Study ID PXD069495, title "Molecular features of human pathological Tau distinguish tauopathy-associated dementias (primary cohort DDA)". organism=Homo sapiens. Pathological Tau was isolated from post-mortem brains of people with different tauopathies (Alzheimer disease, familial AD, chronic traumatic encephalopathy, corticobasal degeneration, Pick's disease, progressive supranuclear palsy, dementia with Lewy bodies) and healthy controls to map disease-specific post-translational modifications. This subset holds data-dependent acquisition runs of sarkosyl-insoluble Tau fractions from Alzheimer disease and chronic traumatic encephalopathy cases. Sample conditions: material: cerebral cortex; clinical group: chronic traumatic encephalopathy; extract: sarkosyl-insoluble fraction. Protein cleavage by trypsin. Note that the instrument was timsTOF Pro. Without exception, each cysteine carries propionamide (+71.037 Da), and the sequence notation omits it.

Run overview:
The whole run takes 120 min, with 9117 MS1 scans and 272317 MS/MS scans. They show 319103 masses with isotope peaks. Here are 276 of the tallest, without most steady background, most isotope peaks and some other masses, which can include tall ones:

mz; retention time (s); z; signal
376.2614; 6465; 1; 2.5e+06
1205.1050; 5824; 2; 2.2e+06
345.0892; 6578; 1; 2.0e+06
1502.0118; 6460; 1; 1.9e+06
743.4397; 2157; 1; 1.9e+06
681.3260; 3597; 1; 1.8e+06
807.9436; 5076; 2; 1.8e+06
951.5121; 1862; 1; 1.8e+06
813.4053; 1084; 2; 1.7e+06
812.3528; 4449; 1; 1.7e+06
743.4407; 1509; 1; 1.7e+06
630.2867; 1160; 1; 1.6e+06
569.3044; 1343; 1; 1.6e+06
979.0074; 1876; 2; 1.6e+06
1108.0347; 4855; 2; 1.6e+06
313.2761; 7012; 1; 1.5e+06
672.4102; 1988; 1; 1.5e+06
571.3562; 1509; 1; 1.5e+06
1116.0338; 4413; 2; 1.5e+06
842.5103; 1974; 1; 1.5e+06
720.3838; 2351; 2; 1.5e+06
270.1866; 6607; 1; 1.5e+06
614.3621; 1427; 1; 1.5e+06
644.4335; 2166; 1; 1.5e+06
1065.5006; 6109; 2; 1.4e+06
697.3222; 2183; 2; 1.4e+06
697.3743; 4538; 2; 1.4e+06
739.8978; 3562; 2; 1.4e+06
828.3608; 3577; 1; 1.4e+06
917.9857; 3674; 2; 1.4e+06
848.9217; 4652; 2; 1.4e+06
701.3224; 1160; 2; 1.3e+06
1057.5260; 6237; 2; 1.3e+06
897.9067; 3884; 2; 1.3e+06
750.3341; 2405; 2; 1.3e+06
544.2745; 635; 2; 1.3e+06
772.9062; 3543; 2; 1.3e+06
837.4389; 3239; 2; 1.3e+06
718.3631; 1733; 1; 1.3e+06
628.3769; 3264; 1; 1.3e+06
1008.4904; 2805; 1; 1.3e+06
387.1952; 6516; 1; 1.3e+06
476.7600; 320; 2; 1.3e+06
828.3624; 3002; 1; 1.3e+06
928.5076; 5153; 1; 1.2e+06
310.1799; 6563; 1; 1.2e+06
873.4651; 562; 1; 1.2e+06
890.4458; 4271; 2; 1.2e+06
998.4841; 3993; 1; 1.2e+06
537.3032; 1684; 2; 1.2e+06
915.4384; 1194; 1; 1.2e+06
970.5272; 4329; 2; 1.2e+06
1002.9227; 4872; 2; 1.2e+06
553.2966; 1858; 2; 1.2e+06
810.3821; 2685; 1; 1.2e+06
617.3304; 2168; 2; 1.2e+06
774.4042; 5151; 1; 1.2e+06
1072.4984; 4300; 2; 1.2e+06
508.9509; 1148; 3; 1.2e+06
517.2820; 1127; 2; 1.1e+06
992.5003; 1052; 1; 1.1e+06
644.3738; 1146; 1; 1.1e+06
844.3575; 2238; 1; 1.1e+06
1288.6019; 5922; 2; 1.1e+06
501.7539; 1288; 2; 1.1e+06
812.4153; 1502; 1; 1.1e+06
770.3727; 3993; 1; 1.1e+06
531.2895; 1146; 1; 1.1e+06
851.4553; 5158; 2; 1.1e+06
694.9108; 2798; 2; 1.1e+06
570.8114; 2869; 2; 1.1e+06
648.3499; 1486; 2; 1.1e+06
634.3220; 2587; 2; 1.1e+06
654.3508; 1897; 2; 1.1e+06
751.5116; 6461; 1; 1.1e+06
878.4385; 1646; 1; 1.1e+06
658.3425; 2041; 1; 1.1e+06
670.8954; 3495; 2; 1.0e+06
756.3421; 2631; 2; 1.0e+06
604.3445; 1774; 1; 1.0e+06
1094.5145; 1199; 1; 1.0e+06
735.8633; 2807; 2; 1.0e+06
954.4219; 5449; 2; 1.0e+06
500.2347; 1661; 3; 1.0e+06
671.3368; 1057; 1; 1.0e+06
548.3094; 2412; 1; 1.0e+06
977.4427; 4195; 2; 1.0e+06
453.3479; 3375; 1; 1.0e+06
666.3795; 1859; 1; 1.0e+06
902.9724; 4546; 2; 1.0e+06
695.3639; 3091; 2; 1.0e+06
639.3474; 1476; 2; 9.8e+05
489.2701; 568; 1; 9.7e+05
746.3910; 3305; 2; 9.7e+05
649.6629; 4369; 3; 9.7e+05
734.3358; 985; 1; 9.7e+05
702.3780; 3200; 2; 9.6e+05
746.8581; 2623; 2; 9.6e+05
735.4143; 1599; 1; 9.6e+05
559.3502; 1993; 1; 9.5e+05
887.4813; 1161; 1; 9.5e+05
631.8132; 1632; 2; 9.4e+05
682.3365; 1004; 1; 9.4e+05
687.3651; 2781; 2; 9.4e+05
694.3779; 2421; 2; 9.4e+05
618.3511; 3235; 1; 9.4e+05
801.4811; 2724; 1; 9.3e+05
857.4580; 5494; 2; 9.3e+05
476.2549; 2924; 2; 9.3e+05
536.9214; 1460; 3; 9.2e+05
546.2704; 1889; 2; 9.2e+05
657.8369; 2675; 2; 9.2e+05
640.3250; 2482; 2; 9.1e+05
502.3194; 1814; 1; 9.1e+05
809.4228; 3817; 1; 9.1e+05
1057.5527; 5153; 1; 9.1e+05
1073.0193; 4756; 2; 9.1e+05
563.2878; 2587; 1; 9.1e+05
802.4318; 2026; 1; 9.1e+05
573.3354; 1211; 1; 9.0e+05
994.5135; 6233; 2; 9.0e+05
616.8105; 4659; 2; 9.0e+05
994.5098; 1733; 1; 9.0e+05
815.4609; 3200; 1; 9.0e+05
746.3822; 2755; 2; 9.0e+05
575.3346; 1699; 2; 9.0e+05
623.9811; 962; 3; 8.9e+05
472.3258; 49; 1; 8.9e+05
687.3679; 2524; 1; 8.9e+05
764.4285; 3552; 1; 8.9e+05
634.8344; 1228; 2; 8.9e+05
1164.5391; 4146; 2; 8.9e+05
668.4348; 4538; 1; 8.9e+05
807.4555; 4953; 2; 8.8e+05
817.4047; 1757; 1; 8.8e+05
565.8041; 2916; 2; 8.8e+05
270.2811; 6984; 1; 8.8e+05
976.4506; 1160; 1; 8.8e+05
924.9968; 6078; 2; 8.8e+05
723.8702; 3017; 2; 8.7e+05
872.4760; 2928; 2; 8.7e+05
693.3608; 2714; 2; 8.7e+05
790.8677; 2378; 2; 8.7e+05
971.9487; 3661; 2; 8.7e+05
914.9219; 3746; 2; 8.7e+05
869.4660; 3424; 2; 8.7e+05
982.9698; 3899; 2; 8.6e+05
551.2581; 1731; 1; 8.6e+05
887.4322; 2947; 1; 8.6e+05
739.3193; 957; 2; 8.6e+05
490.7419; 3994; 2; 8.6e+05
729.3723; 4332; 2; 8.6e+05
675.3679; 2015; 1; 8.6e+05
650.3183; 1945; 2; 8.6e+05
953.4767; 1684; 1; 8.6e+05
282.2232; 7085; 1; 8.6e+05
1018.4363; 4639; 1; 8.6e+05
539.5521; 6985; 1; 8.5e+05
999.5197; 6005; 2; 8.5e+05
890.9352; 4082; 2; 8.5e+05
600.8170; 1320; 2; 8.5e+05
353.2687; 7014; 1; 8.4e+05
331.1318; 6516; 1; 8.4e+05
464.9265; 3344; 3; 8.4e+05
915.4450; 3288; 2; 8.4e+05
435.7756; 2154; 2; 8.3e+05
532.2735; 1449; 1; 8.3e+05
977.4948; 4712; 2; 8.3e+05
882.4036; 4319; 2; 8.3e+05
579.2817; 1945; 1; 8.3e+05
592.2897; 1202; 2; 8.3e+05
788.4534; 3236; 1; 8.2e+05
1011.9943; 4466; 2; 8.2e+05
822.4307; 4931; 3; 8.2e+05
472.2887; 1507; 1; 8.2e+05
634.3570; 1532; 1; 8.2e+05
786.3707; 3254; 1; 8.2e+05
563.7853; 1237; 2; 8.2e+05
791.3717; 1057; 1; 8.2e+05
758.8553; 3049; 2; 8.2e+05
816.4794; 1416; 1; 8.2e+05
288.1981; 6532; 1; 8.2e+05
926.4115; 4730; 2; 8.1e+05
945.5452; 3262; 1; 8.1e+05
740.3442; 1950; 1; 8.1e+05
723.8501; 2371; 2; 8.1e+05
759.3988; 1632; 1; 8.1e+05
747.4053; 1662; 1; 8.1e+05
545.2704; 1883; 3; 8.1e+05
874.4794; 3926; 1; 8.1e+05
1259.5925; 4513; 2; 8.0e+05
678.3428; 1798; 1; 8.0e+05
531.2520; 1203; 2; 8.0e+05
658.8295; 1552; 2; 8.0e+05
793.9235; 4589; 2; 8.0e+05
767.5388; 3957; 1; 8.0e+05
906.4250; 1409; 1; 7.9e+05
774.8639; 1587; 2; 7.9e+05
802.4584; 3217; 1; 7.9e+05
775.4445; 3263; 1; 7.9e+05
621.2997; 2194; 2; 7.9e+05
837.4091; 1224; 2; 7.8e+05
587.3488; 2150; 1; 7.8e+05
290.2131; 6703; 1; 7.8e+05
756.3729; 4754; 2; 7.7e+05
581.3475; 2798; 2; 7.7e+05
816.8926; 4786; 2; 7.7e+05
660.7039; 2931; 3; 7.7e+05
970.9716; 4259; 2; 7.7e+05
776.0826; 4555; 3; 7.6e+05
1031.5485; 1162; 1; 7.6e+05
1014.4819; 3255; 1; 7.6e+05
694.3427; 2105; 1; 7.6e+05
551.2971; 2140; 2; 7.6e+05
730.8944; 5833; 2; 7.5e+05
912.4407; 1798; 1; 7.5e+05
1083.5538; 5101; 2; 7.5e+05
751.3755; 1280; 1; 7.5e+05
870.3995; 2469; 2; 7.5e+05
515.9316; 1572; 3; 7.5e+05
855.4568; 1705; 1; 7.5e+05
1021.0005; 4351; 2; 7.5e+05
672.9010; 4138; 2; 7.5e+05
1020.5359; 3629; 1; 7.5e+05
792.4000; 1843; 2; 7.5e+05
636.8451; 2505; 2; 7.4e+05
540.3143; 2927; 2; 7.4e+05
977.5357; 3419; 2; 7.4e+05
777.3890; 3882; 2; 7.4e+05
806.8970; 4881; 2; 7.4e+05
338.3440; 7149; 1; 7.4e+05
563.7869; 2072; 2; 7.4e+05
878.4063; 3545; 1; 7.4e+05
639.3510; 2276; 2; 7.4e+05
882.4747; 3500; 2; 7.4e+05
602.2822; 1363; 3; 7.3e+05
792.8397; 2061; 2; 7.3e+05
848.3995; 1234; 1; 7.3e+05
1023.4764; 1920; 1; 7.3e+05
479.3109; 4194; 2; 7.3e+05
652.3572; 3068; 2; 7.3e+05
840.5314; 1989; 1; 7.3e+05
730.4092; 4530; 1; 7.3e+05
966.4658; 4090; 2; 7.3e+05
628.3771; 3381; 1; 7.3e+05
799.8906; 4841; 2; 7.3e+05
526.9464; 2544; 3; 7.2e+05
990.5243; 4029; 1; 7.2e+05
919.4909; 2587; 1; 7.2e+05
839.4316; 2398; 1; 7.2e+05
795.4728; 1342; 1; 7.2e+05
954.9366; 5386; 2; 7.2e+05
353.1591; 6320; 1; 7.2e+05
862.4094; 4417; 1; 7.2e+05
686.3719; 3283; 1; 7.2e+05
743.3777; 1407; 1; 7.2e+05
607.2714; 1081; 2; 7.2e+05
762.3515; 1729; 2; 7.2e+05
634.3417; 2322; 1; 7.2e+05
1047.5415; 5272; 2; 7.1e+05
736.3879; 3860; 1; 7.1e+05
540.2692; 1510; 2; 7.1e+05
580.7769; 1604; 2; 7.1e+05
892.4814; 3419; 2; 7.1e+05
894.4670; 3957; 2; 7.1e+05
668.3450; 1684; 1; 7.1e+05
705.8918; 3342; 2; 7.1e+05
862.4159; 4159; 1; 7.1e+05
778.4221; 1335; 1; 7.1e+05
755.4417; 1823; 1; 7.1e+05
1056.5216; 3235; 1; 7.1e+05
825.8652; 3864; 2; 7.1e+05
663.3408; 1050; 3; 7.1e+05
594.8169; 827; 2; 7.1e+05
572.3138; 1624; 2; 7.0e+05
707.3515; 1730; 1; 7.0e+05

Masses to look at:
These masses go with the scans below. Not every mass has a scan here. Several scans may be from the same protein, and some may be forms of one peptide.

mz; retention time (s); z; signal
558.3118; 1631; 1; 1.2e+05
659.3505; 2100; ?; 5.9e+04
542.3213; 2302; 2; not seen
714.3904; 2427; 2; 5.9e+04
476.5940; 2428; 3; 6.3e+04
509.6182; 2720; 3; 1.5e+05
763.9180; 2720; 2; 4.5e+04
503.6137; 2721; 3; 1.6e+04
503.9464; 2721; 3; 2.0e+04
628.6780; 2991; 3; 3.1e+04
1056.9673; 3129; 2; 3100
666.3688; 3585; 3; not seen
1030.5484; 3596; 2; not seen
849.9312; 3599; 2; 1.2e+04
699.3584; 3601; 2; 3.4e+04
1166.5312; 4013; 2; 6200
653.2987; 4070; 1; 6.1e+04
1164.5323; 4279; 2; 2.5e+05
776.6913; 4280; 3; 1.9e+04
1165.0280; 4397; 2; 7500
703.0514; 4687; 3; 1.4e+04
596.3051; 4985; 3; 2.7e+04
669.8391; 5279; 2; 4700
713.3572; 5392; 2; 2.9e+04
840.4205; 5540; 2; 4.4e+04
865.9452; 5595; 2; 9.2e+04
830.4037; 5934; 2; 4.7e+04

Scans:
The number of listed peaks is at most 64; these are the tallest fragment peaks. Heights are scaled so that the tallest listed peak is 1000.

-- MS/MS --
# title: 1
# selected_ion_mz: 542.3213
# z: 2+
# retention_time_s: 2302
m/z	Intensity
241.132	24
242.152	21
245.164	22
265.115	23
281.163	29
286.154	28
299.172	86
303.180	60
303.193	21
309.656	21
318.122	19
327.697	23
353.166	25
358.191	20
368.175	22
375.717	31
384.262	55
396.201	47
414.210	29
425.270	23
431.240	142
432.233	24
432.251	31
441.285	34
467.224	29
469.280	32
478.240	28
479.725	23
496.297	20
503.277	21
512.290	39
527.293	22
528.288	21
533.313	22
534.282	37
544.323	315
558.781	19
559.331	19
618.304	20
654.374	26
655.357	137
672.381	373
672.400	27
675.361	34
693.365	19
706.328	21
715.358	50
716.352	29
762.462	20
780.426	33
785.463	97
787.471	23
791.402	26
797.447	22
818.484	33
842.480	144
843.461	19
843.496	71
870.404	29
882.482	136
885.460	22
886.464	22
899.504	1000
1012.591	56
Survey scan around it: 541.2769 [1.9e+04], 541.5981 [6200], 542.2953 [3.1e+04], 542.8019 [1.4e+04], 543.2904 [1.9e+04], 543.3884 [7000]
Ion assignments:
y2 +QR	303.180
y3 +Q	431.240
y4 +L	544.323
y5 +Q	672.381
y6 +L	785.463
y7 +G	842.480
y8 +G	899.504
y9 +L	1012.591
b3 +ALG	242.152
b4 +G	299.172
y2-NH3	286.154
y3-NH3	414.210
y4-NH3	527.293
y5-NH3	655.357
y8-NH3	882.482
b4-H2O	281.163
p-H2O++	533.313
Candidates:
#1 ALGGLQLQQR [99%]
Protein: Tenascin-R (TNR, Q92752)

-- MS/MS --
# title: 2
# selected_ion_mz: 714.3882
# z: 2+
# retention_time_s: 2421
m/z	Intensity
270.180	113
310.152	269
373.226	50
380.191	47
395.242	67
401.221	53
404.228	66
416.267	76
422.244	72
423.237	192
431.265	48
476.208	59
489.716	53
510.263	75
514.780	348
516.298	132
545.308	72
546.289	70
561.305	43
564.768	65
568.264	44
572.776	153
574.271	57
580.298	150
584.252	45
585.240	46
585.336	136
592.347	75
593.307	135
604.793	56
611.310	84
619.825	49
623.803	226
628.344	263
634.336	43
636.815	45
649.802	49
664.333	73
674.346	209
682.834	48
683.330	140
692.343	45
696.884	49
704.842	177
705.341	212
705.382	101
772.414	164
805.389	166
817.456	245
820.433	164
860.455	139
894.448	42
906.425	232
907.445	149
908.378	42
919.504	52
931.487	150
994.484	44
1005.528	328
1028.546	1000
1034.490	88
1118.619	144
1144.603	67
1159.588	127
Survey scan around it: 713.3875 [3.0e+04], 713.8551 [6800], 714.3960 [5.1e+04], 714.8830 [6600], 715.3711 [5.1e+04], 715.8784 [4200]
Ion assignments:
y3 +QFK	422.244
y5 +GL	592.347
y7 +PQ	817.456
y9 +ST	1005.528
y10 +L	1118.619
y11++ +H	628.344
b3 +ATH	310.152
b4 +L	423.237
b5 +S	510.263
b6 +T	611.310
y3-H2O	404.228
y11-NH3++	619.825
b6-H2O	593.307
a4	395.242
p-H2O++	705.382
Candidates:
#1 ATHLSTPQGLQFK [99%]
Protein: Tenascin-R (TNR, Q92752)

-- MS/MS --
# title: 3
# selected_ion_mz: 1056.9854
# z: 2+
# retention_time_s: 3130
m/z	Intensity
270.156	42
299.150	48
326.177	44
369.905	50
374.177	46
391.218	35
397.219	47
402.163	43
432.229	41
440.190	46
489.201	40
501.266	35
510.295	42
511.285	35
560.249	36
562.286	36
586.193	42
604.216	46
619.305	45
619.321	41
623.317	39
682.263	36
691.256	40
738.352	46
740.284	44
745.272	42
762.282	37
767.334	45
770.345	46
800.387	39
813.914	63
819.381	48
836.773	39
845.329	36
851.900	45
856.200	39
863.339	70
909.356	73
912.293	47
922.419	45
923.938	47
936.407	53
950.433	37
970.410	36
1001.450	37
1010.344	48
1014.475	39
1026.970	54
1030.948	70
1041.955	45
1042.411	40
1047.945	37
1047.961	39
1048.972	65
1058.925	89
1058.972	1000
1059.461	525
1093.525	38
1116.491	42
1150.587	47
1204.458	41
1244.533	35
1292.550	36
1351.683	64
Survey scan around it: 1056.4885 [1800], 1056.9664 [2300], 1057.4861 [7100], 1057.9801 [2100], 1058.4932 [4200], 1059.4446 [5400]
Ion assignments:
y12	1351.683
b4	402.163
b5 +S	489.201
b6 +D	604.216
b7 +S	691.256
b8 +A	762.282
b9 +T	863.339
b8-NH3	745.272
b9-H2O	845.329
p-H2O++	1047.961
Candidates:
#1 GTNESDSATTQFTTEIDAPK [90%]
Protein: Tenascin-R (TNR, Q92752)

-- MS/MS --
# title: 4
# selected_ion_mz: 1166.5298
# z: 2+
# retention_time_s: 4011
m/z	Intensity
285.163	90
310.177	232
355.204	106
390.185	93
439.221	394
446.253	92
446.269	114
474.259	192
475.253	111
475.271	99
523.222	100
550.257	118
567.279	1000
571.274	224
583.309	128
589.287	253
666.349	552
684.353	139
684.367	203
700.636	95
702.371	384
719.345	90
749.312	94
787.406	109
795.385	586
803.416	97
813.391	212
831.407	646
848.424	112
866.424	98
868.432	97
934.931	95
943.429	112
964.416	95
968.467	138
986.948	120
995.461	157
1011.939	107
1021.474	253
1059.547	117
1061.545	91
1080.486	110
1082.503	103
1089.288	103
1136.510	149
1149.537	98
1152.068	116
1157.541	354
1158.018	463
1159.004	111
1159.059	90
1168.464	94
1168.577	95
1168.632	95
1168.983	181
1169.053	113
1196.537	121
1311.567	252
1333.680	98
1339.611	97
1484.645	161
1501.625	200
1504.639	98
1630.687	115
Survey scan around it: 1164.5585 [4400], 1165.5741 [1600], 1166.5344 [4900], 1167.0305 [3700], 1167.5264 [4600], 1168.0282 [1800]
Ion assignments:
y2 +YK	310.177
y3 +E	439.221
y4 +Q	567.279
y5 +V	666.349
y6 +E	795.385
y7 +A	866.424
y8 +E	995.461
y9 +S	1082.503
y10 +N	1196.537
y11 +D	1311.567
y12 +W(+3.99)	1501.625
y13 +E	1630.687
y18++	1080.486
b5	474.259
b6 +D	589.287
b7 +L	702.371
b8 +E	831.407
b9 +W(+3.99)	1021.474
b10 +D	1136.510
y4-NH3	550.257
y7-H2O	848.424
y12-NH3	1484.645
b6-H2O	571.274
b7-H2O	684.353
b8-H2O	813.391
a8	803.416
p-H2O++	1157.541
p-NH3++	1158.018
Candidates:
#1 TATSLDLEW(+3.99)DNSEAEVQEYK [90%]
Protein: Tenascin-R (TNR, Q92752)

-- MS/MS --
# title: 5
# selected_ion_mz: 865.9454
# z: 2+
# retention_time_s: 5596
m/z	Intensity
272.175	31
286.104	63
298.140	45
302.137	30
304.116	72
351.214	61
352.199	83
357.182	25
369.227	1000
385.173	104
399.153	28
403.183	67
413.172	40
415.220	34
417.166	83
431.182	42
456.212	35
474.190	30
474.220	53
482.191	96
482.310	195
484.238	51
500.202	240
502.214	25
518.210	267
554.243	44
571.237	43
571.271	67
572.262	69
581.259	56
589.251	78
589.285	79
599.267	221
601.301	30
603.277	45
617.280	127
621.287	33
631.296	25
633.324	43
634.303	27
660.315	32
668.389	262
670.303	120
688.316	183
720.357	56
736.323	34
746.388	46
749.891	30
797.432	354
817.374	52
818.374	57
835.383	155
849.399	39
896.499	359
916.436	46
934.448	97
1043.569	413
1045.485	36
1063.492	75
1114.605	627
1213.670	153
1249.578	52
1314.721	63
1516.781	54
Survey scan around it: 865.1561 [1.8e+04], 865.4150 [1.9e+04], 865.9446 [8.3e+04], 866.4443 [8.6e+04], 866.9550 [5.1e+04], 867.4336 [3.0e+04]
Ion assignments:
y2 +PR	272.175
y3 +P	369.227
y4 +I	482.310
y5 +W	668.389
y6 +E	797.432
y7 +V	896.499
y8 +F	1043.569
y9 +A	1114.605
y10 +V	1213.670
y11 +T	1314.721
y13 +SD	1516.781
b3 +DVS	302.137
b4 +D	417.166
b5 +T	518.210
b6 +V	617.280
b7 +A	688.316
b8 +F	835.383
b9 +V	934.448
b10 +E	1063.492
b11 +W	1249.578
y3-H2O	351.214
y3-NH3	352.199
y13-H2O++	749.891
b4-H2O	399.153
b5-H2O	500.202
b6-H2O	599.267
b7-H2O	670.303
b8-H2O	817.374
b9-H2O	916.436
b10-H2O	1045.485
a6	589.285
internal SDT-H2O	286.104
internal SDT	304.116
internal VSDT	403.183
Candidates:
#1 DVSDTVAFVEWIPPR [99%]
Protein: Tenascin-R (TNR, Q92752)

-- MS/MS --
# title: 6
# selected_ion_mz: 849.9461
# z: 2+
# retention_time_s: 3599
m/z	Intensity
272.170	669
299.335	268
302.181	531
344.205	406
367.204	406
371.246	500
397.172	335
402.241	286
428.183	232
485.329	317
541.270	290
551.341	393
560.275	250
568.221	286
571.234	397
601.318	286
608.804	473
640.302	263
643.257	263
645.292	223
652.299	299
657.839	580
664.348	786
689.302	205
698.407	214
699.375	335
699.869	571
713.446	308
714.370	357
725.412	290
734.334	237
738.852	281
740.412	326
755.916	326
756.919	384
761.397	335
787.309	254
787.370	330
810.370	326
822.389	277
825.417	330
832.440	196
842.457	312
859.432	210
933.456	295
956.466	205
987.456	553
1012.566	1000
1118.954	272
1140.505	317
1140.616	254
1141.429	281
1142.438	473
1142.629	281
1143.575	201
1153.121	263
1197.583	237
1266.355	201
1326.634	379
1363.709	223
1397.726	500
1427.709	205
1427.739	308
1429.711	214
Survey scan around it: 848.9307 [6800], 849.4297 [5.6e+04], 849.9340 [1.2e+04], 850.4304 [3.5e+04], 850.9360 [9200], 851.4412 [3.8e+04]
Ion assignments:
y2 +PR	272.170
y3 +V	371.246
y8	1012.566
y9 +Q	1140.616
y12 +AGE	1397.726
y12++	699.375
y13++ +L	755.916
b9	987.456
b13	1427.709
b13++	714.370
b6-H2O	541.270
b11-H2O	1197.583
Candidates:
#1 STLAGEQYHEVLVPR [98%]
Protein: Tenascin-R (TNR, Q92752)

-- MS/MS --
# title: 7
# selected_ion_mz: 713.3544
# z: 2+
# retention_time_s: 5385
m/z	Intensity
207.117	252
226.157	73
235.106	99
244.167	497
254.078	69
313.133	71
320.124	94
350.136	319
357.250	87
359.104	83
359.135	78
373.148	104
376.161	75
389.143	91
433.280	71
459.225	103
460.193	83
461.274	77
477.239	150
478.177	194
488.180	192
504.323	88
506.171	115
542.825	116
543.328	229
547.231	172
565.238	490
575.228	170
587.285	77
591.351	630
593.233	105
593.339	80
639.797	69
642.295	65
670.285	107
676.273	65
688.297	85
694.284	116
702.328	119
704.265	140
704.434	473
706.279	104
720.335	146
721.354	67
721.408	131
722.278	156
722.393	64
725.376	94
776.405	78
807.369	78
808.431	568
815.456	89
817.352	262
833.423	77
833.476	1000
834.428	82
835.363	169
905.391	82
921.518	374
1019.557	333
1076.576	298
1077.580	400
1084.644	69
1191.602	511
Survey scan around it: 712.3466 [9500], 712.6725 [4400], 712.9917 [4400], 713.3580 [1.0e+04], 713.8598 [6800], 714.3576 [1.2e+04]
Ion assignments:
y2 +PK	244.167
y3 +I	357.250
y4 +F	504.323
y5 +S	591.351
y6 +I	704.434
y7 +E	833.476
y8 +W	1019.557
y9 +G	1076.576
y10 +D	1191.602
b2 +SF	235.106
b3 +D	350.136
b5 +GW	593.233
b6 +E	722.278
b7 +I	835.363
y2-H2O	226.157
b4-H2O	389.143
b5-H2O	575.228
b6-H2O	704.265
b7-H2O	817.352
a5	565.238
a6	694.284
a7	807.369
internal FDG	320.124
internal DGW	359.135
internal GWE	373.148
internal ISFI	461.274
internal DGWE	488.180
y9 isotope	1077.580
Candidates:
#1 SFDGWEISFIPK [99%]
Protein: Tenascin-R (TNR, Q92752)

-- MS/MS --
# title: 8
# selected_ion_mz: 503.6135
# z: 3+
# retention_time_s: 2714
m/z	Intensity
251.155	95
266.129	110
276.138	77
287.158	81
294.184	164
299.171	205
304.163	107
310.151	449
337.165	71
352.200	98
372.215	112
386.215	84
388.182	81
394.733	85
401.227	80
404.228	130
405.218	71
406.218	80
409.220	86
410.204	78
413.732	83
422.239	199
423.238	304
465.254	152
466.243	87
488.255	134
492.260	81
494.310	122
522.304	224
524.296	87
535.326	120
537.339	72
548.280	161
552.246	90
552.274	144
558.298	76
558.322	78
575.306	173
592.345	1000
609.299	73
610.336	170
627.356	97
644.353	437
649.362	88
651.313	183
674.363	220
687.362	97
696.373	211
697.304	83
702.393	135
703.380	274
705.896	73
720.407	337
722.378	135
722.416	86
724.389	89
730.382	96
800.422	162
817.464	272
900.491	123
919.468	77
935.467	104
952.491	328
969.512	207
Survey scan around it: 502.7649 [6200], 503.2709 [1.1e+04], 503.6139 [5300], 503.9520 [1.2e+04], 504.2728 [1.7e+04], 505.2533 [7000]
Compared with scan 2, this peptide measures about 81.06 Da heavier. Recurring here: that scan's y3, y5 and y7.
Ion assignments:
y2 +FK	294.184
y3 +Q	422.239
y4 +L	535.326
y5 +G	592.345
y6 +Q	720.407
y7 +P	817.464
y8 +T(-18.01)	900.491
b4	409.220
b5 +L	522.304
y3-H2O	404.228
y3-NH3	405.218
y6-NH3	703.380
y7-NH3	800.422
y9-H2O	969.512
y11-H2O++	610.336
y13-H2O++	696.373
b7-H2O	674.363
b8-H2O++	386.215
a5	494.310
internal QGL	299.171
internal ATH	310.151
internal THL	352.200
internal ATHL	423.238
Candidates:
#1 VATHLST(-18.01)PQGLQFK [75%]
#2 VATHLS(-18.01)TPQGLQFK [15%]
Same sequence; the site is what is uncertain.
Protein: Tenascin-R (TNR, Q92752)

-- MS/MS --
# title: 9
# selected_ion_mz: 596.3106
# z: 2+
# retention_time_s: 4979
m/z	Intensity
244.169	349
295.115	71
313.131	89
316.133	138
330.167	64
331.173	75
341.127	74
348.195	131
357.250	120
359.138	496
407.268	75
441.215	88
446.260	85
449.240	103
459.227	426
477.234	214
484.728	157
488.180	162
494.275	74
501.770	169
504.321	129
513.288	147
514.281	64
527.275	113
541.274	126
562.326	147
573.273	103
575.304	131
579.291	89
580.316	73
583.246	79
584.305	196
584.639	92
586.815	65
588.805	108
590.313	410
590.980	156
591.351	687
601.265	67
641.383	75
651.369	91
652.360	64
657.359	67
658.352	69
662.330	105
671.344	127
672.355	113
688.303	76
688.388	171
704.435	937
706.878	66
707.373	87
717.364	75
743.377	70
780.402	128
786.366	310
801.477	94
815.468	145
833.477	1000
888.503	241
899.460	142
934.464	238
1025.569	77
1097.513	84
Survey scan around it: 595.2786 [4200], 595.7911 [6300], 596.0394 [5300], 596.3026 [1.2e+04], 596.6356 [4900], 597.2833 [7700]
Relative to scan 7, the neutral mass is about 234.09 Da lighter. Shared peaks include scan 7's y2, y3, y4, y5, y6 and y7. Shifted by that mass: that scan's b5 to 359.138 (b3 here), b6 to 488.180 (b4 here), b7 to 601.265 (b5 here).
Ion assignments:
y2 +PK	244.169
y3 +I	357.250
y4 +F	504.321
y5 +S	591.351
y6 +I	704.435
y7 +E	833.477
b3 +DGW	359.138
b4 +E	488.180
b5 +I	601.265
b6 +S	688.303
y7-H2O	815.468
y8-NH3++	501.770
b3-H2O	341.127
b5-H2O	583.246
a5	573.273
internal WE	316.133
internal EIS	330.167
internal ISF	348.195
internal EISF	477.234
Candidates:
#1 DGWEISFIPK [99%]
Protein: Tenascin-R (TNR, Q92752)

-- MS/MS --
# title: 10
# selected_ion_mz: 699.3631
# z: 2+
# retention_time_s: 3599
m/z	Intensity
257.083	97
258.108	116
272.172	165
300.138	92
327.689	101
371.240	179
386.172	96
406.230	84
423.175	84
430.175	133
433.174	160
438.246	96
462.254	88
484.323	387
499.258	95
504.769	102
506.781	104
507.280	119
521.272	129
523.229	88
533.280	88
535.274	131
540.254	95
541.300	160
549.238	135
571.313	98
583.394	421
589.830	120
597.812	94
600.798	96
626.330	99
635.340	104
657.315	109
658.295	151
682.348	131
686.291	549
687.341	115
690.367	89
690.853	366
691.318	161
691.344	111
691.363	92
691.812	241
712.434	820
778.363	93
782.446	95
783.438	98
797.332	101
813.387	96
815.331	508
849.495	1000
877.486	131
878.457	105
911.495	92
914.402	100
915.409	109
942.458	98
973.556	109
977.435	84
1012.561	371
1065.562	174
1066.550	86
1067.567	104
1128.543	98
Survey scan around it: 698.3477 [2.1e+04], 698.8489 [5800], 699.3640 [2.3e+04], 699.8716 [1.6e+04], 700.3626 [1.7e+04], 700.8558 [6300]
Relative to scan 6, this peptide measures about 301.17 Da lighter. The peaks in common include that scan's y2, y3 and y8. Moved by the same mass: that scan's b9 to 686.291 (b6 here).
Ion assignments:
y2 +PR	272.172
y3 +V	371.240
y4 +L	484.323
y5 +V	583.394
y6 +E	712.434
y7 +H	849.495
y8 +Y	1012.561
y8++	506.781
y10++ +EQ	635.340
b3 +AGE	258.108
b4 +Q	386.172
b5 +Y	549.238
b6 +H	686.291
b7 +E	815.331
b8 +V	914.402
y10-H2O++	626.330
b7-H2O	797.332
a6	658.295
p-H2O++	690.367
p-NH3++	690.853
internal YHE	430.175
y8++ isotope	507.280
b8 isotope	915.409
Candidates:
#1 AGEQYHEVLVPR [99%]
Protein: Tenascin-R (TNR, Q92752)

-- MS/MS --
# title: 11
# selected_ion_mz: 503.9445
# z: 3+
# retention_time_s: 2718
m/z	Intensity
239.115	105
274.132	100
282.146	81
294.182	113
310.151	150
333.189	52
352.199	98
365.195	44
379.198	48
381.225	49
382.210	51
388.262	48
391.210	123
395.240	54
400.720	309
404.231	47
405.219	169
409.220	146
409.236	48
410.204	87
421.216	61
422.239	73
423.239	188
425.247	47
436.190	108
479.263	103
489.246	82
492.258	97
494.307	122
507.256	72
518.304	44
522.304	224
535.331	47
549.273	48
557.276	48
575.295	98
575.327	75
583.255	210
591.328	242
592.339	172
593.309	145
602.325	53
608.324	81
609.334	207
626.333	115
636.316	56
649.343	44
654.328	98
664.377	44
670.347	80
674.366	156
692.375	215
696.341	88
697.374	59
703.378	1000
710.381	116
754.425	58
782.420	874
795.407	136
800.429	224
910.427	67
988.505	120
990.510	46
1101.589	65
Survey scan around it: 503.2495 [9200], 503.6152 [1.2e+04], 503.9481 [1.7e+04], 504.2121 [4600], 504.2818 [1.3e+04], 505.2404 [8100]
Ion assignments:
y2 +FK	294.182
y3 +Q	422.239
y4 +L	535.331
y5 +G	592.339
y6 +Q(-17.03)	703.378
y6++	352.199
y7 +P	800.429
y7++	400.720
y9 +ST	988.505
y10 +L	1101.589
y12++ +TH	670.347
b4	409.220
b5 +L	522.304
b6 +S	609.334
b7 +T	710.381
y3-H2O	404.231
y3-NH3	405.219
y4-NH3	518.304
y5-NH3	575.327
b4-H2O	391.210
b6-H2O	591.328
b7-H2O	692.375
a4	381.225
a5	494.307
internal TH	239.115
internal Q(-17.03)GL	282.146
internal ATH	310.151
internal PQ(-17.03)GL	379.198
internal Q(-17.03)GLQ	410.204
internal PQ(-17.03)GLQ	507.256
internal PQ(-17.03)GLQF	654.328
Candidates:
#1 VATHLSTPQ(-17.03)GLQFK [70%]
#2 anything else [30%]
Protein: Tenascin-R (TNR, Q92752), if the peptide is right

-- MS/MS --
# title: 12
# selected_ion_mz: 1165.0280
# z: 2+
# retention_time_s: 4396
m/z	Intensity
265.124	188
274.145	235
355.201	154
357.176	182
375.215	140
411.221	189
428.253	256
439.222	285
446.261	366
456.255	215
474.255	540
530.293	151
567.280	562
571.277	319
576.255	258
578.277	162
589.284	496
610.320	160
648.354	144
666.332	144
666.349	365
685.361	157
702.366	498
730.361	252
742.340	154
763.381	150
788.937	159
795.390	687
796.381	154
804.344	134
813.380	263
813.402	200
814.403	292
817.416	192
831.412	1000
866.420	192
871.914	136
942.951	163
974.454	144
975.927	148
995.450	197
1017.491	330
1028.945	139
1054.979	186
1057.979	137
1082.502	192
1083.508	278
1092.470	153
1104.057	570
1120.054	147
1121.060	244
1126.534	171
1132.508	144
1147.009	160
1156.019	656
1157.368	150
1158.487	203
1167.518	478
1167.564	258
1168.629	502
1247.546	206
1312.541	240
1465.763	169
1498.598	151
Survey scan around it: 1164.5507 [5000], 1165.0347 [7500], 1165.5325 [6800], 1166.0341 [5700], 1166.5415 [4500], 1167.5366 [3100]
Compared with scan 4, this peptide measures about 3.00 Da lighter. Recurring here: that scan's b7, b8, y3, y4, y5, y6, y7 and y9.
Ion assignments:
y3 +EYK	439.222
y4 +Q	567.280
y5 +V	666.349
y6 +E	795.390
y7 +A	866.420
y9 +SE	1082.502
y11 +DN(+0.98)	1312.541
b3 +TAT	274.145
b5 +SL	474.255
b6 +D	589.284
b7 +L	702.366
b8 +E	831.412
b9 +W	1017.491
b10 +D	1132.508
b11 +N(+0.98)	1247.546
y16-H2O++	975.927
b6-H2O	571.277
b8-H2O	813.402
a5	446.261
p-H2O++	1156.019
internal EVQ	357.176
Candidates:
#1 TATSLDLEWDN(+0.98)SEAEVQEYK [95%]
Protein: Tenascin-R (TNR, Q92752)

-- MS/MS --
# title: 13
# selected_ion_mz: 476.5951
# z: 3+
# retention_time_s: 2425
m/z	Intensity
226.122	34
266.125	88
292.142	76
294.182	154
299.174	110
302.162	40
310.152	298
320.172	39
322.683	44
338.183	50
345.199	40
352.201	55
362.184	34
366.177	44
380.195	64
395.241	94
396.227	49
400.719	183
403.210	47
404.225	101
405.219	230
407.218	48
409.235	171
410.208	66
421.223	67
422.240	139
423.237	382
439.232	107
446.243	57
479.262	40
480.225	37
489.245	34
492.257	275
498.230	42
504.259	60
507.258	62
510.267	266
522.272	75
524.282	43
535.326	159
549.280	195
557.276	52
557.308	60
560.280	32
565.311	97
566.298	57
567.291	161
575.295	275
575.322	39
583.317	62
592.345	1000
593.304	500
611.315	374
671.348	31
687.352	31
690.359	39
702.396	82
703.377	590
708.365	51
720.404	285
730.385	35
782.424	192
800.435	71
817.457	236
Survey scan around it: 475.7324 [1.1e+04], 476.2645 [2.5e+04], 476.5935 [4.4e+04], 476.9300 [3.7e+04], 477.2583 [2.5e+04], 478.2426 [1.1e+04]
The same neutral mass as scan 2, in a different charge state and at about the same time. The peaks in common include scan 2's b3, b4, b5, b6, y3, y5 and y7.
Ion assignments:
y2 +FK	294.182
y3 +Q	422.240
y4 +L	535.326
y5 +G	592.345
y6 +Q	720.404
y7 +P	817.457
y7++	409.235
b3 +ATH	310.152
b4 +L	423.237
b5 +S	510.267
b6 +T	611.315
b7 +P	708.365
y5-NH3	575.322
y6-NH3	703.377
y7-NH3	800.435
y7-NH3++	400.719
b3-H2O	292.142
b5-H2O	492.257
b6-H2O	593.304
b7-H2O	690.359
b8-NH3++	410.208
a4	395.241
a6	583.317
internal QGL	299.174
internal HLS-H2O	320.172
internal HLS	338.183
internal PQGL	396.227
internal THLS	439.232
internal GLQF	446.243
internal PQGLQ	524.282
internal PQGLQF	671.348
Candidates:
#1 ATHLSTPQGLQFK [99%]
Protein: Tenascin-R (TNR, Q92752)

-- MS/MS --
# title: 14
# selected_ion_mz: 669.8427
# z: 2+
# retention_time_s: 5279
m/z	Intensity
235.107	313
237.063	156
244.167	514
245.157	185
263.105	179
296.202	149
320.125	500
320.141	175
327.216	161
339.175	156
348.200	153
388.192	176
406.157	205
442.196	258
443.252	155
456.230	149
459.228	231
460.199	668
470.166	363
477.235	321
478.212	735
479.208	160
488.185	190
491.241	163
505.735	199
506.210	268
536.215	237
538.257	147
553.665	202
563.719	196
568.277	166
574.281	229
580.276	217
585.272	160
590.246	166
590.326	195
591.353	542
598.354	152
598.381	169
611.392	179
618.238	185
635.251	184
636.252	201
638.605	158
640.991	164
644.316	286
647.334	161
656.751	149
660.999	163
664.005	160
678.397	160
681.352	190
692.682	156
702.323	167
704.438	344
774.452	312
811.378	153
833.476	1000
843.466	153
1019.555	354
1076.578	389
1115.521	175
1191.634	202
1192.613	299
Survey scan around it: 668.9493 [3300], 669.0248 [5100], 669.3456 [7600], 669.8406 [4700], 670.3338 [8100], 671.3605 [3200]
Against scan 7, the neutral mass is about 87.02 Da lighter. Recurring here: scan 7's y2, y5, y6, y7, y8 and y9. Moved by the same mass: scan 7's b3 to 263.105 (b2 here), b5 to 506.210 (b4 here), b6 to 635.251 (b5 here).
Ion assignments:
y2 +PK	244.167
y5 +SFI	591.353
y6 +I	704.438
y7 +E	833.476
y8 +W	1019.555
y9 +G	1076.578
b2 +FD	263.105
b3 +G	320.125
b4 +W	506.210
b5 +E	635.251
a2	235.107
a4	478.212
internal EISF	477.235
Candidates:
#1 FDGWEISFIPK [99%]
Protein: Tenascin-R (TNR, Q92752)

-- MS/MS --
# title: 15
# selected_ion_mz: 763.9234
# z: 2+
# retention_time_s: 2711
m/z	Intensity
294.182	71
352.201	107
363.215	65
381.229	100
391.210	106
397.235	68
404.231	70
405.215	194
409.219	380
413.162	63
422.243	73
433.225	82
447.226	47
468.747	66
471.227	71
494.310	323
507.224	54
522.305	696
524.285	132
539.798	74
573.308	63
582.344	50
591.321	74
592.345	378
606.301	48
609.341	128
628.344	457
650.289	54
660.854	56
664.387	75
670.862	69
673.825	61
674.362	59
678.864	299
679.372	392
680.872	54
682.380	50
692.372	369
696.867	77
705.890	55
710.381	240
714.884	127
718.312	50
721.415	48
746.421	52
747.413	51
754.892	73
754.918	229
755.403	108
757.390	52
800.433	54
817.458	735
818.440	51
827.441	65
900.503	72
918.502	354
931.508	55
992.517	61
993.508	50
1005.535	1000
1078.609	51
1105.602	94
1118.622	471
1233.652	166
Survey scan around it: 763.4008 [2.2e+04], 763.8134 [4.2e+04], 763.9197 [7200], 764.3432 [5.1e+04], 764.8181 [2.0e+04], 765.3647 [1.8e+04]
Compared with scan 13, this peptide measures about 99.07 Da heavier. Recurring here: that scan's y2, y3, y5 and y7. Shifted by that mass: scan 13's b3 to 409.219 (b4 here), b4 to 522.305 (b5 here), b5 to 609.341 (b6 here), b6 to 710.381 (b7 here).
Ion assignments:
y2 +FK	294.182
y3 +Q	422.243
y5 +GL	592.345
y7 +PQ	817.458
y8 +T	918.502
y9 +S	1005.535
y10 +L	1118.622
y11++ +H	628.344
y12++ +T	678.864
b4	409.219
b5 +L	522.305
b6 +S	609.341
b7 +T	710.381
b10 +PQG	992.517
b11 +L	1105.602
b12 +Q	1233.652
y3-H2O	404.231
y3-NH3	405.215
y7-NH3	800.433
y8-H2O	900.503
b4-H2O	391.210
b6-H2O	591.321
b7-H2O	692.372
a5	494.310
p-H2O++	754.918
p-NH3++	755.403
internal THL	352.201
internal PQGLQ	524.285
y12++ isotope	679.372
Candidates:
#1 VATHLSTPQGLQFK [99%]
Protein: Tenascin-R (TNR, Q92752)

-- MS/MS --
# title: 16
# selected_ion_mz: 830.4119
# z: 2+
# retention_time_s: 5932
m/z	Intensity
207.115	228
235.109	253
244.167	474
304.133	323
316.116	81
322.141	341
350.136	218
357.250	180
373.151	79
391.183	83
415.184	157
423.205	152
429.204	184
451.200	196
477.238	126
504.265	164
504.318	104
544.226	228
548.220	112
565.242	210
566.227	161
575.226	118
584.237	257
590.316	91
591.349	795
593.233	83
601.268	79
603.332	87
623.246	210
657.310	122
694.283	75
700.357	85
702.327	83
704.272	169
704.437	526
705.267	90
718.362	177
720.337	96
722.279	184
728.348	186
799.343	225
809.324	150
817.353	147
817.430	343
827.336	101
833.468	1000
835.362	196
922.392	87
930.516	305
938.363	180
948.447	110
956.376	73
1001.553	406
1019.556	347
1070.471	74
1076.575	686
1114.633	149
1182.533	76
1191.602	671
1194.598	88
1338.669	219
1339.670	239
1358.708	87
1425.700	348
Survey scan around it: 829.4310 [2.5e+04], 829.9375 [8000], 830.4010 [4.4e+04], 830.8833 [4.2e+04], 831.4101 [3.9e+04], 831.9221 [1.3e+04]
Relative to scan 7, this peptide measures about 234.11 Da heavier. The peaks in common include that scan's y3, y4, y5, y6, y7, y8, y9 and y10. Shifted by that mass: scan 7's b3 to 584.237 (b5 here), b5 to 827.336 (b7 here), b6 to 956.376 (b8 here).
Ion assignments:
y2 +PK	244.167
y3 +I	357.250
y4 +F	504.318
y5 +S	591.349
y6 +I	704.437
y7 +E	833.468
y8 +W	1019.556
y9 +G	1076.575
y10 +D	1191.602
y11 +F	1338.669
y12 +S	1425.700
b2 +SF	235.109
b3 +S	322.141
b5 +FD	584.237
b7 +GW	827.336
b8 +E	956.376
y8-H2O	1001.553
b3-H2O	304.133
b4-H2O	451.200
b5-H2O	566.227
b6-H2O	623.246
b7-H2O	809.324
b8-H2O	938.363
a2	207.115
a7	799.343
internal SFD	350.136
internal GWE	373.151
y11 isotope	1339.670
Candidates:
#1 SFSFDGWEISFIPK [99%]
Protein: Tenascin-R (TNR, Q92752)

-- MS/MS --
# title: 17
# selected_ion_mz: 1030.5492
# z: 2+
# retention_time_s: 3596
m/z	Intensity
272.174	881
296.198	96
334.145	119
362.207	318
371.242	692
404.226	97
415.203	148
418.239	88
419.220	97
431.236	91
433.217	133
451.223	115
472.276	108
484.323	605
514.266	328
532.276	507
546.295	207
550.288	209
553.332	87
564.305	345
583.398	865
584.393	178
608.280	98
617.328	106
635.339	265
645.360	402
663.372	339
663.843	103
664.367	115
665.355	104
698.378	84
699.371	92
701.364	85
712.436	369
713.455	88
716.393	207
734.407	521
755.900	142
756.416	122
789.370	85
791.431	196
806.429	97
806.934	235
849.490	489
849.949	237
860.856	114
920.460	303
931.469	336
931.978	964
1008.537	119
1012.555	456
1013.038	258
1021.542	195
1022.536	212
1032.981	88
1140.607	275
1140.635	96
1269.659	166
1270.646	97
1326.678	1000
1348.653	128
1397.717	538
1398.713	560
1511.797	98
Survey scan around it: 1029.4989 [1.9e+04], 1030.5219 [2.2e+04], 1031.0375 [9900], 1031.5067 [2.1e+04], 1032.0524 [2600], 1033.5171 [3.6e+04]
Relative to scan 6, this peptide measures about 361.21 Da heavier. Recurring here: that scan's y2, y3, y8, y9, y12, y12++ and y13++. Shifted by that mass: that scan's b9 to 1348.653 (b12 here).
Ion assignments:
y2 +PR	272.174
y3 +V	371.242
y4 +L	484.323
y5 +V	583.398
y6 +E	712.436
y7 +H	849.490
y8 +Y	1012.555
y9 +Q	1140.607
y10 +E	1269.659
y10++	635.339
y11 +G	1326.678
y11++	663.843
y12 +A	1397.717
y12++	699.371
y13++ +L	755.900
y14++ +T	806.429
y15++ +S	849.949
y16++ +Y	931.469
b3 +VVY	362.207
b5 +ST	550.288
b6 +L	663.372
b7 +A	734.407
b8 +G	791.431
b9 +E	920.460
b12 +QYH	1348.653
b4-H2O	431.236
b5-H2O	532.276
b6-H2O	645.360
b7-H2O	716.393
p-H2O++	1021.542
y12 isotope	1398.713
Candidates:
#1 VVYSTLAGEQYHEVLVPR [99%]
Protein: Tenascin-R (TNR, Q92752)

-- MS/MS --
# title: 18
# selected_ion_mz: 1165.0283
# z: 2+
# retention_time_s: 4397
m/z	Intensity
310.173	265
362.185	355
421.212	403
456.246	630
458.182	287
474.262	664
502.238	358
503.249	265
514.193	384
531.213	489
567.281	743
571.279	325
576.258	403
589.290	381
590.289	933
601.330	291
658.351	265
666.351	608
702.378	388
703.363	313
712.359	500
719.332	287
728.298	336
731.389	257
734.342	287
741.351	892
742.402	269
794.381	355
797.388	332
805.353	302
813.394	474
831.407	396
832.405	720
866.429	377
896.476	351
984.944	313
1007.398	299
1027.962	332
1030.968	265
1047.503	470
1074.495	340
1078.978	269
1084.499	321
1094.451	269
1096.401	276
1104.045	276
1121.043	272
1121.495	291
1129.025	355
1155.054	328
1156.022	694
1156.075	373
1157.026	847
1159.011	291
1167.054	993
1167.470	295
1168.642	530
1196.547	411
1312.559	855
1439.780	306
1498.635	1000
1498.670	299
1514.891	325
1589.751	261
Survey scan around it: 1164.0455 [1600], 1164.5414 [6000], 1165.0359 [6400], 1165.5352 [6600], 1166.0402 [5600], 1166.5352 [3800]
Ion assignments:
y2 +YK	310.173
y4 +QE	567.281
y5 +V	666.351
y7 +AE	866.429
y11	1312.559
y12 +W	1498.635
y16++	984.944
y18++ +TS	1078.978
b5	474.262
b6 +D	589.290
b7 +L	702.378
b8 +E	831.407
y3-H2O	421.212
b5-H2O	456.246
b6-H2O	571.279
b8-H2O	813.394
p-H2O++	1156.022
Candidates:
#1 TATSLDLEWDN(+0.98)SEAEVQEYK [30%]
#2 anything else [70%]
Protein: Tenascin-R (TNR, Q92752), if the peptide is right

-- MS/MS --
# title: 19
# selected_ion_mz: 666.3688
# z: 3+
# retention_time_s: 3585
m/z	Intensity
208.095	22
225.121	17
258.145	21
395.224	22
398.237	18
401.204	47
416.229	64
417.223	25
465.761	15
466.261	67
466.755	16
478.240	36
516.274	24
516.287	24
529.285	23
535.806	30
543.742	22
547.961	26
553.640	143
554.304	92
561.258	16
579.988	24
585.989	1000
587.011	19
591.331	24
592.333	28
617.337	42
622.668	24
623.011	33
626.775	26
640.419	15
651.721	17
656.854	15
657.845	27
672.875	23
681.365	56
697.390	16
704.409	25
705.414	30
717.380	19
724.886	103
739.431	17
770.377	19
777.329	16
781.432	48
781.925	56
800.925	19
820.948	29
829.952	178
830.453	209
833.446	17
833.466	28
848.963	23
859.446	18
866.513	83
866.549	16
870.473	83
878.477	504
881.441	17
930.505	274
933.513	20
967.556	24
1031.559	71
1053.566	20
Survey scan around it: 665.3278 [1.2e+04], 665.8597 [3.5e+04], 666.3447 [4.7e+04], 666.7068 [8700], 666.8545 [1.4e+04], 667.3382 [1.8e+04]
Ion assignments:
y4	416.229
y10++	535.806
y11++ +Y	617.337
y12++ +Q	681.365
y13++ +S	724.886
y14++ +L	781.432
y15++ +P	829.952
y15+++	553.640
y16++ +P	878.477
y16+++	585.989
y7-NH3	739.431
y10-NH3	1053.566
y15-H2O++	820.948
y17-H2O++	933.513
b2-NH3	225.121
y15++ isotope	830.453
Candidates:
#1 LQPPLSQYSVQALRPGSR [90%]
Protein: Tenascin-R (TNR, Q92752)
Likely also present: GEITPELLGVM(+15.99)R [z=2] - b4 401.204, y4 478.240, y5 591.331, y6 704.409, y8 930.505, y9 1031.559

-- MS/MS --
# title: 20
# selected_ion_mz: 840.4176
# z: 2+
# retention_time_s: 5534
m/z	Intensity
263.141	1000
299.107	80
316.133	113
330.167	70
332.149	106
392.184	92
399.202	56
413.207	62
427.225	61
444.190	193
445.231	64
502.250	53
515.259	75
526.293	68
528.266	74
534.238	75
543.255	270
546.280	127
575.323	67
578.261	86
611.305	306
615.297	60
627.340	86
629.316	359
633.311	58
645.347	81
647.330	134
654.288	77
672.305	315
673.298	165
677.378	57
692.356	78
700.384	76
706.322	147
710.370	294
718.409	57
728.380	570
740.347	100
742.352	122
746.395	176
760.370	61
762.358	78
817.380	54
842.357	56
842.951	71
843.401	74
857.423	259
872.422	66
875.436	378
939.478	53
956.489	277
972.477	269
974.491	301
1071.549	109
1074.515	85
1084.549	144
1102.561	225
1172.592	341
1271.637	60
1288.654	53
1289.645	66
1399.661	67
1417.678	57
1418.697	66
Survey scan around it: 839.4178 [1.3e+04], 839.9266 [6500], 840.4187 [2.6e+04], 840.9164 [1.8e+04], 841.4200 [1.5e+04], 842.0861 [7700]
Ion assignments:
y2 +PF	263.141
y3 +E	392.184
y4 +W	578.261
y5 +Q	706.322
b4	445.231
b5 +T	546.280
b6 +T	647.330
b7 +V	746.395
b8 +E	875.436
b9 +V	974.491
b10 +Q	1102.561
b11 +W	1288.654
b12 +E	1417.678
b4-H2O	427.225
b5-H2O	528.266
b6-H2O	629.316
b7-H2O	728.380
b8-H2O	857.423
b9-H2O	956.489
b10-H2O	1084.549
b11-NH3	1271.637
b12-H2O	1399.661
internal WE	316.133
internal TVE	330.167
internal QWE	444.190
internal EVQW	543.255
Candidates:
#1 TITETTVEVQWEPF [99%]
Protein: Tenascin-R (TNR, Q92752)

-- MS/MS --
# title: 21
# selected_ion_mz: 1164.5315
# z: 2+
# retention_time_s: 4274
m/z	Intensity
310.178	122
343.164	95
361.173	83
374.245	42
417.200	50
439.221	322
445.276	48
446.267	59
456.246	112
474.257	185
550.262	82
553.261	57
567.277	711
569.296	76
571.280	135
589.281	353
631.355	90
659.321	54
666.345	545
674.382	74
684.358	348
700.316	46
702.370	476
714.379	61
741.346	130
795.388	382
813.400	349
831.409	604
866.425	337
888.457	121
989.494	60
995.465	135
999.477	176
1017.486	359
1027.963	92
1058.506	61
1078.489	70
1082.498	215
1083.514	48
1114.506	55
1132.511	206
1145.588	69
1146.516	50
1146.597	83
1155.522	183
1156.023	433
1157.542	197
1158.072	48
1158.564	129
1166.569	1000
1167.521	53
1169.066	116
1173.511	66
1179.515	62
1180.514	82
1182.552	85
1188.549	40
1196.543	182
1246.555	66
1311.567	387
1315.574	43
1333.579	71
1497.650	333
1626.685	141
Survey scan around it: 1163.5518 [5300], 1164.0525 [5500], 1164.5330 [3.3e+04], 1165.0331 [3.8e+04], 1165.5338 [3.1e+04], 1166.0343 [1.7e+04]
Against scan 12, the neutral mass is about 0.99 Da lighter. Shared peaks include scan 12's b9, b10, y3, y4, y5, y6, y7 and y9. Shifted by that mass: that scan's b11 to 1246.555, y11 to 1311.567.
Ion assignments:
y2 +YK	310.178
y3 +E	439.221
y4 +Q	567.277
y5 +V	666.345
y6 +E	795.388
y7 +A	866.425
y8 +E	995.465
y9 +S	1082.498
y10 +N	1196.543
y11 +D	1311.567
y12 +W	1497.650
y13 +E	1626.685
y17++	1027.963
y18++ +T	1078.489
b4	361.173
b5 +L	474.257
b6 +D	589.281
b7 +L	702.370
b8 +E	831.409
b9 +W	1017.486
b10 +D	1132.511
b11 +N	1246.555
b12 +S	1333.579
y10-NH3	1179.515
b4-H2O	343.164
b5-H2O	456.246
b6-H2O	571.280
b7-H2O	684.358
b8-H2O	813.400
b9-H2O	999.477
b10-H2O	1114.506
b12-H2O	1315.574
a9	989.494
p-H2O++	1155.522
p-NH3++	1156.023
internal TSLD	417.200
y10-NH3 isotope	1180.514
Candidates:
#1 TATSLDLEWDNSEAEVQEYK [99%]
Protein: Tenascin-R (TNR, Q92752)

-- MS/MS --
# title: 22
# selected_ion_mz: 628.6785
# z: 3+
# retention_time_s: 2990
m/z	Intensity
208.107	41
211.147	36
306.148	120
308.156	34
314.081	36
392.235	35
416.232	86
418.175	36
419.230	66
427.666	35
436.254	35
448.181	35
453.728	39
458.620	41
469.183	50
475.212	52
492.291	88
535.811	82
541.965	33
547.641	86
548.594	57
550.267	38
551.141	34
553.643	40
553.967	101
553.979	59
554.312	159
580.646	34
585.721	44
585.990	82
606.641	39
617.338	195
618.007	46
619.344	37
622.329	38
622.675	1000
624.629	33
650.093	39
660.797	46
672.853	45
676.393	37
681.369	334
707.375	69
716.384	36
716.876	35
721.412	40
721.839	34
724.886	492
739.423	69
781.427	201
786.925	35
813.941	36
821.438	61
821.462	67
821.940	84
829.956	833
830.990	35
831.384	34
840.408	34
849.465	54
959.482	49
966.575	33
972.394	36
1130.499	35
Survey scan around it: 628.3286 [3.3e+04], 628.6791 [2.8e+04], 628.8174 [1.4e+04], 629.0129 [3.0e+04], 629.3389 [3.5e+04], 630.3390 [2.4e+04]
Compared with scan 19, the neutral mass is about 113.07 Da lighter. Recurring here: that scan's y10++, y11++, y12++, y13++, y14++, y15++, y15+++ and y16+++.
Ion assignments:
y4	416.232
y9++	492.291
y10++ +S	535.811
y11++ +Y	617.338
y12++ +Q	681.369
y13++ +S	724.886
y14++ +L	781.427
y15++ +P	829.956
y15+++	553.643
y16+++ +P	585.990
b4	436.254
y5-H2O	554.312
y7-NH3	739.423
y12-NH3++	672.853
y15-NH3++	821.438
b2-H2O	208.107
b3-NH3	306.148
b4-NH3	419.230
p-H2O+++	622.675
y15+++ isotope	553.979
y15-NH3++ isotope	821.940
Candidates:
#1 QPPLSQYSVQALRPGSR [99%]
Protein: Tenascin-R (TNR, Q92752)

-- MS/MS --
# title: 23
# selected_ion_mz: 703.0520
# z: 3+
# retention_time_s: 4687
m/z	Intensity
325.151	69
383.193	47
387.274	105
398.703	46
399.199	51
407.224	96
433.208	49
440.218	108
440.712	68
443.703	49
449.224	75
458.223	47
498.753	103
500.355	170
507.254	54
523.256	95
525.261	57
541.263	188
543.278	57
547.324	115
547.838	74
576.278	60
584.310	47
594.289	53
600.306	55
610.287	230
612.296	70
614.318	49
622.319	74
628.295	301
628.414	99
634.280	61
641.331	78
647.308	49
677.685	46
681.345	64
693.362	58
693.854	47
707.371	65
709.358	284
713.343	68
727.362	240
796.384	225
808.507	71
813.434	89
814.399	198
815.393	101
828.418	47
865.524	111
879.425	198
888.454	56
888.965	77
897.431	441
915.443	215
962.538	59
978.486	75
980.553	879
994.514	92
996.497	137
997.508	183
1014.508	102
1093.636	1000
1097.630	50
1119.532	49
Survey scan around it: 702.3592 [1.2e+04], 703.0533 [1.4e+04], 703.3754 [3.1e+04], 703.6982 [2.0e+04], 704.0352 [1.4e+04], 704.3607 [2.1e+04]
Ion assignments:
y3 +LVR	387.274
y4 +I	500.355
y5 +Q	628.414
y7 +PT(-18.01)	808.507
y8 +G	865.524
y9 +D	980.553
y10 +I	1093.636
y10++	547.324
b4	383.193
b6 +SA	541.263
b7 +S	628.295
b8 +V	727.362
b9 +S	814.399
b10 +T	915.443
b11 +V	1014.508
y9-H2O	962.538
b6-H2O	523.256
b7-H2O	610.287
b8-H2O	709.358
b9-H2O	796.384
b10-H2O	897.431
b11-H2O	996.497
internal PTSASV	543.278
Candidates:
#1 SPPTSASVSTVIDGPT(-18.01)QILVR [85%]
#2 anything else [15%]
Protein: Tenascin-R (TNR, Q92752)

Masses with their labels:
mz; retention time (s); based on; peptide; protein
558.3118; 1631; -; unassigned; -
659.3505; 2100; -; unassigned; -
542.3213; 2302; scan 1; ALGGLQLQQR; TNR
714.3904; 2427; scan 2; ATHLSTPQGLQFK; TNR
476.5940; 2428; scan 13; ATHLSTPQGLQFK; TNR
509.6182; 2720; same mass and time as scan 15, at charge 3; VATHLSTPQGLQFK; TNR
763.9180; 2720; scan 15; VATHLSTPQGLQFK; TNR
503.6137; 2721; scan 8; VATHLST(-18.01)PQGLQFK (site uncertain); TNR
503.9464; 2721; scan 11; VATHLSTPQ(-17.03)GLQFK (uncertain); TNR, if the peptide is right
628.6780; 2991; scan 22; QPPLSQYSVQALRPGSR; TNR
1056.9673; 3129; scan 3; GTNESDSATTQFTTEIDAPK; TNR
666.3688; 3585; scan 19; LQPPLSQYSVQALRPGSR; TNR
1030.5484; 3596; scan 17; VVYSTLAGEQYHEVLVPR; TNR
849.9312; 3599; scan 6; STLAGEQYHEVLVPR; TNR
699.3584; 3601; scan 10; AGEQYHEVLVPR; TNR
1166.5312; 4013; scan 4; TATSLDLEW(+3.99)DNSEAEVQEYK; TNR
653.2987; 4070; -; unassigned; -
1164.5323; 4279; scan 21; TATSLDLEWDNSEAEVQEYK; TNR
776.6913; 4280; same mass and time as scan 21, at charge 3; TATSLDLEWDNSEAEVQEYK; TNR
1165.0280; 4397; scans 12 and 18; TATSLDLEWDN(+0.98)SEAEVQEYK; TNR
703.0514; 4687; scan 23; SPPTSASVSTVIDGPT(-18.01)QILVR; TNR
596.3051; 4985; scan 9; DGWEISFIPK; TNR
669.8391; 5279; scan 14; FDGWEISFIPK; TNR
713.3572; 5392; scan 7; SFDGWEISFIPK; TNR
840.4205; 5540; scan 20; TITETTVEVQWEPF; TNR
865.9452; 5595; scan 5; DVSDTVAFVEWIPPR; TNR
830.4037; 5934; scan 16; SFSFDGWEISFIPK; TNR

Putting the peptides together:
- Scans 1, 2, 3, 4, 5, 6, 7, 8, 9, 10, 12, 13, 14, 15, 16, 17, 19, 20, 21, 22 and 23: 17 peptides of Tenascin-R (TNR, Q92752). These scans cover residues 363-372, 411-452, 493-528, 552-569, 579-598 and 606-643 of its 1358 residues. Scans 11 and 18 may belong here too.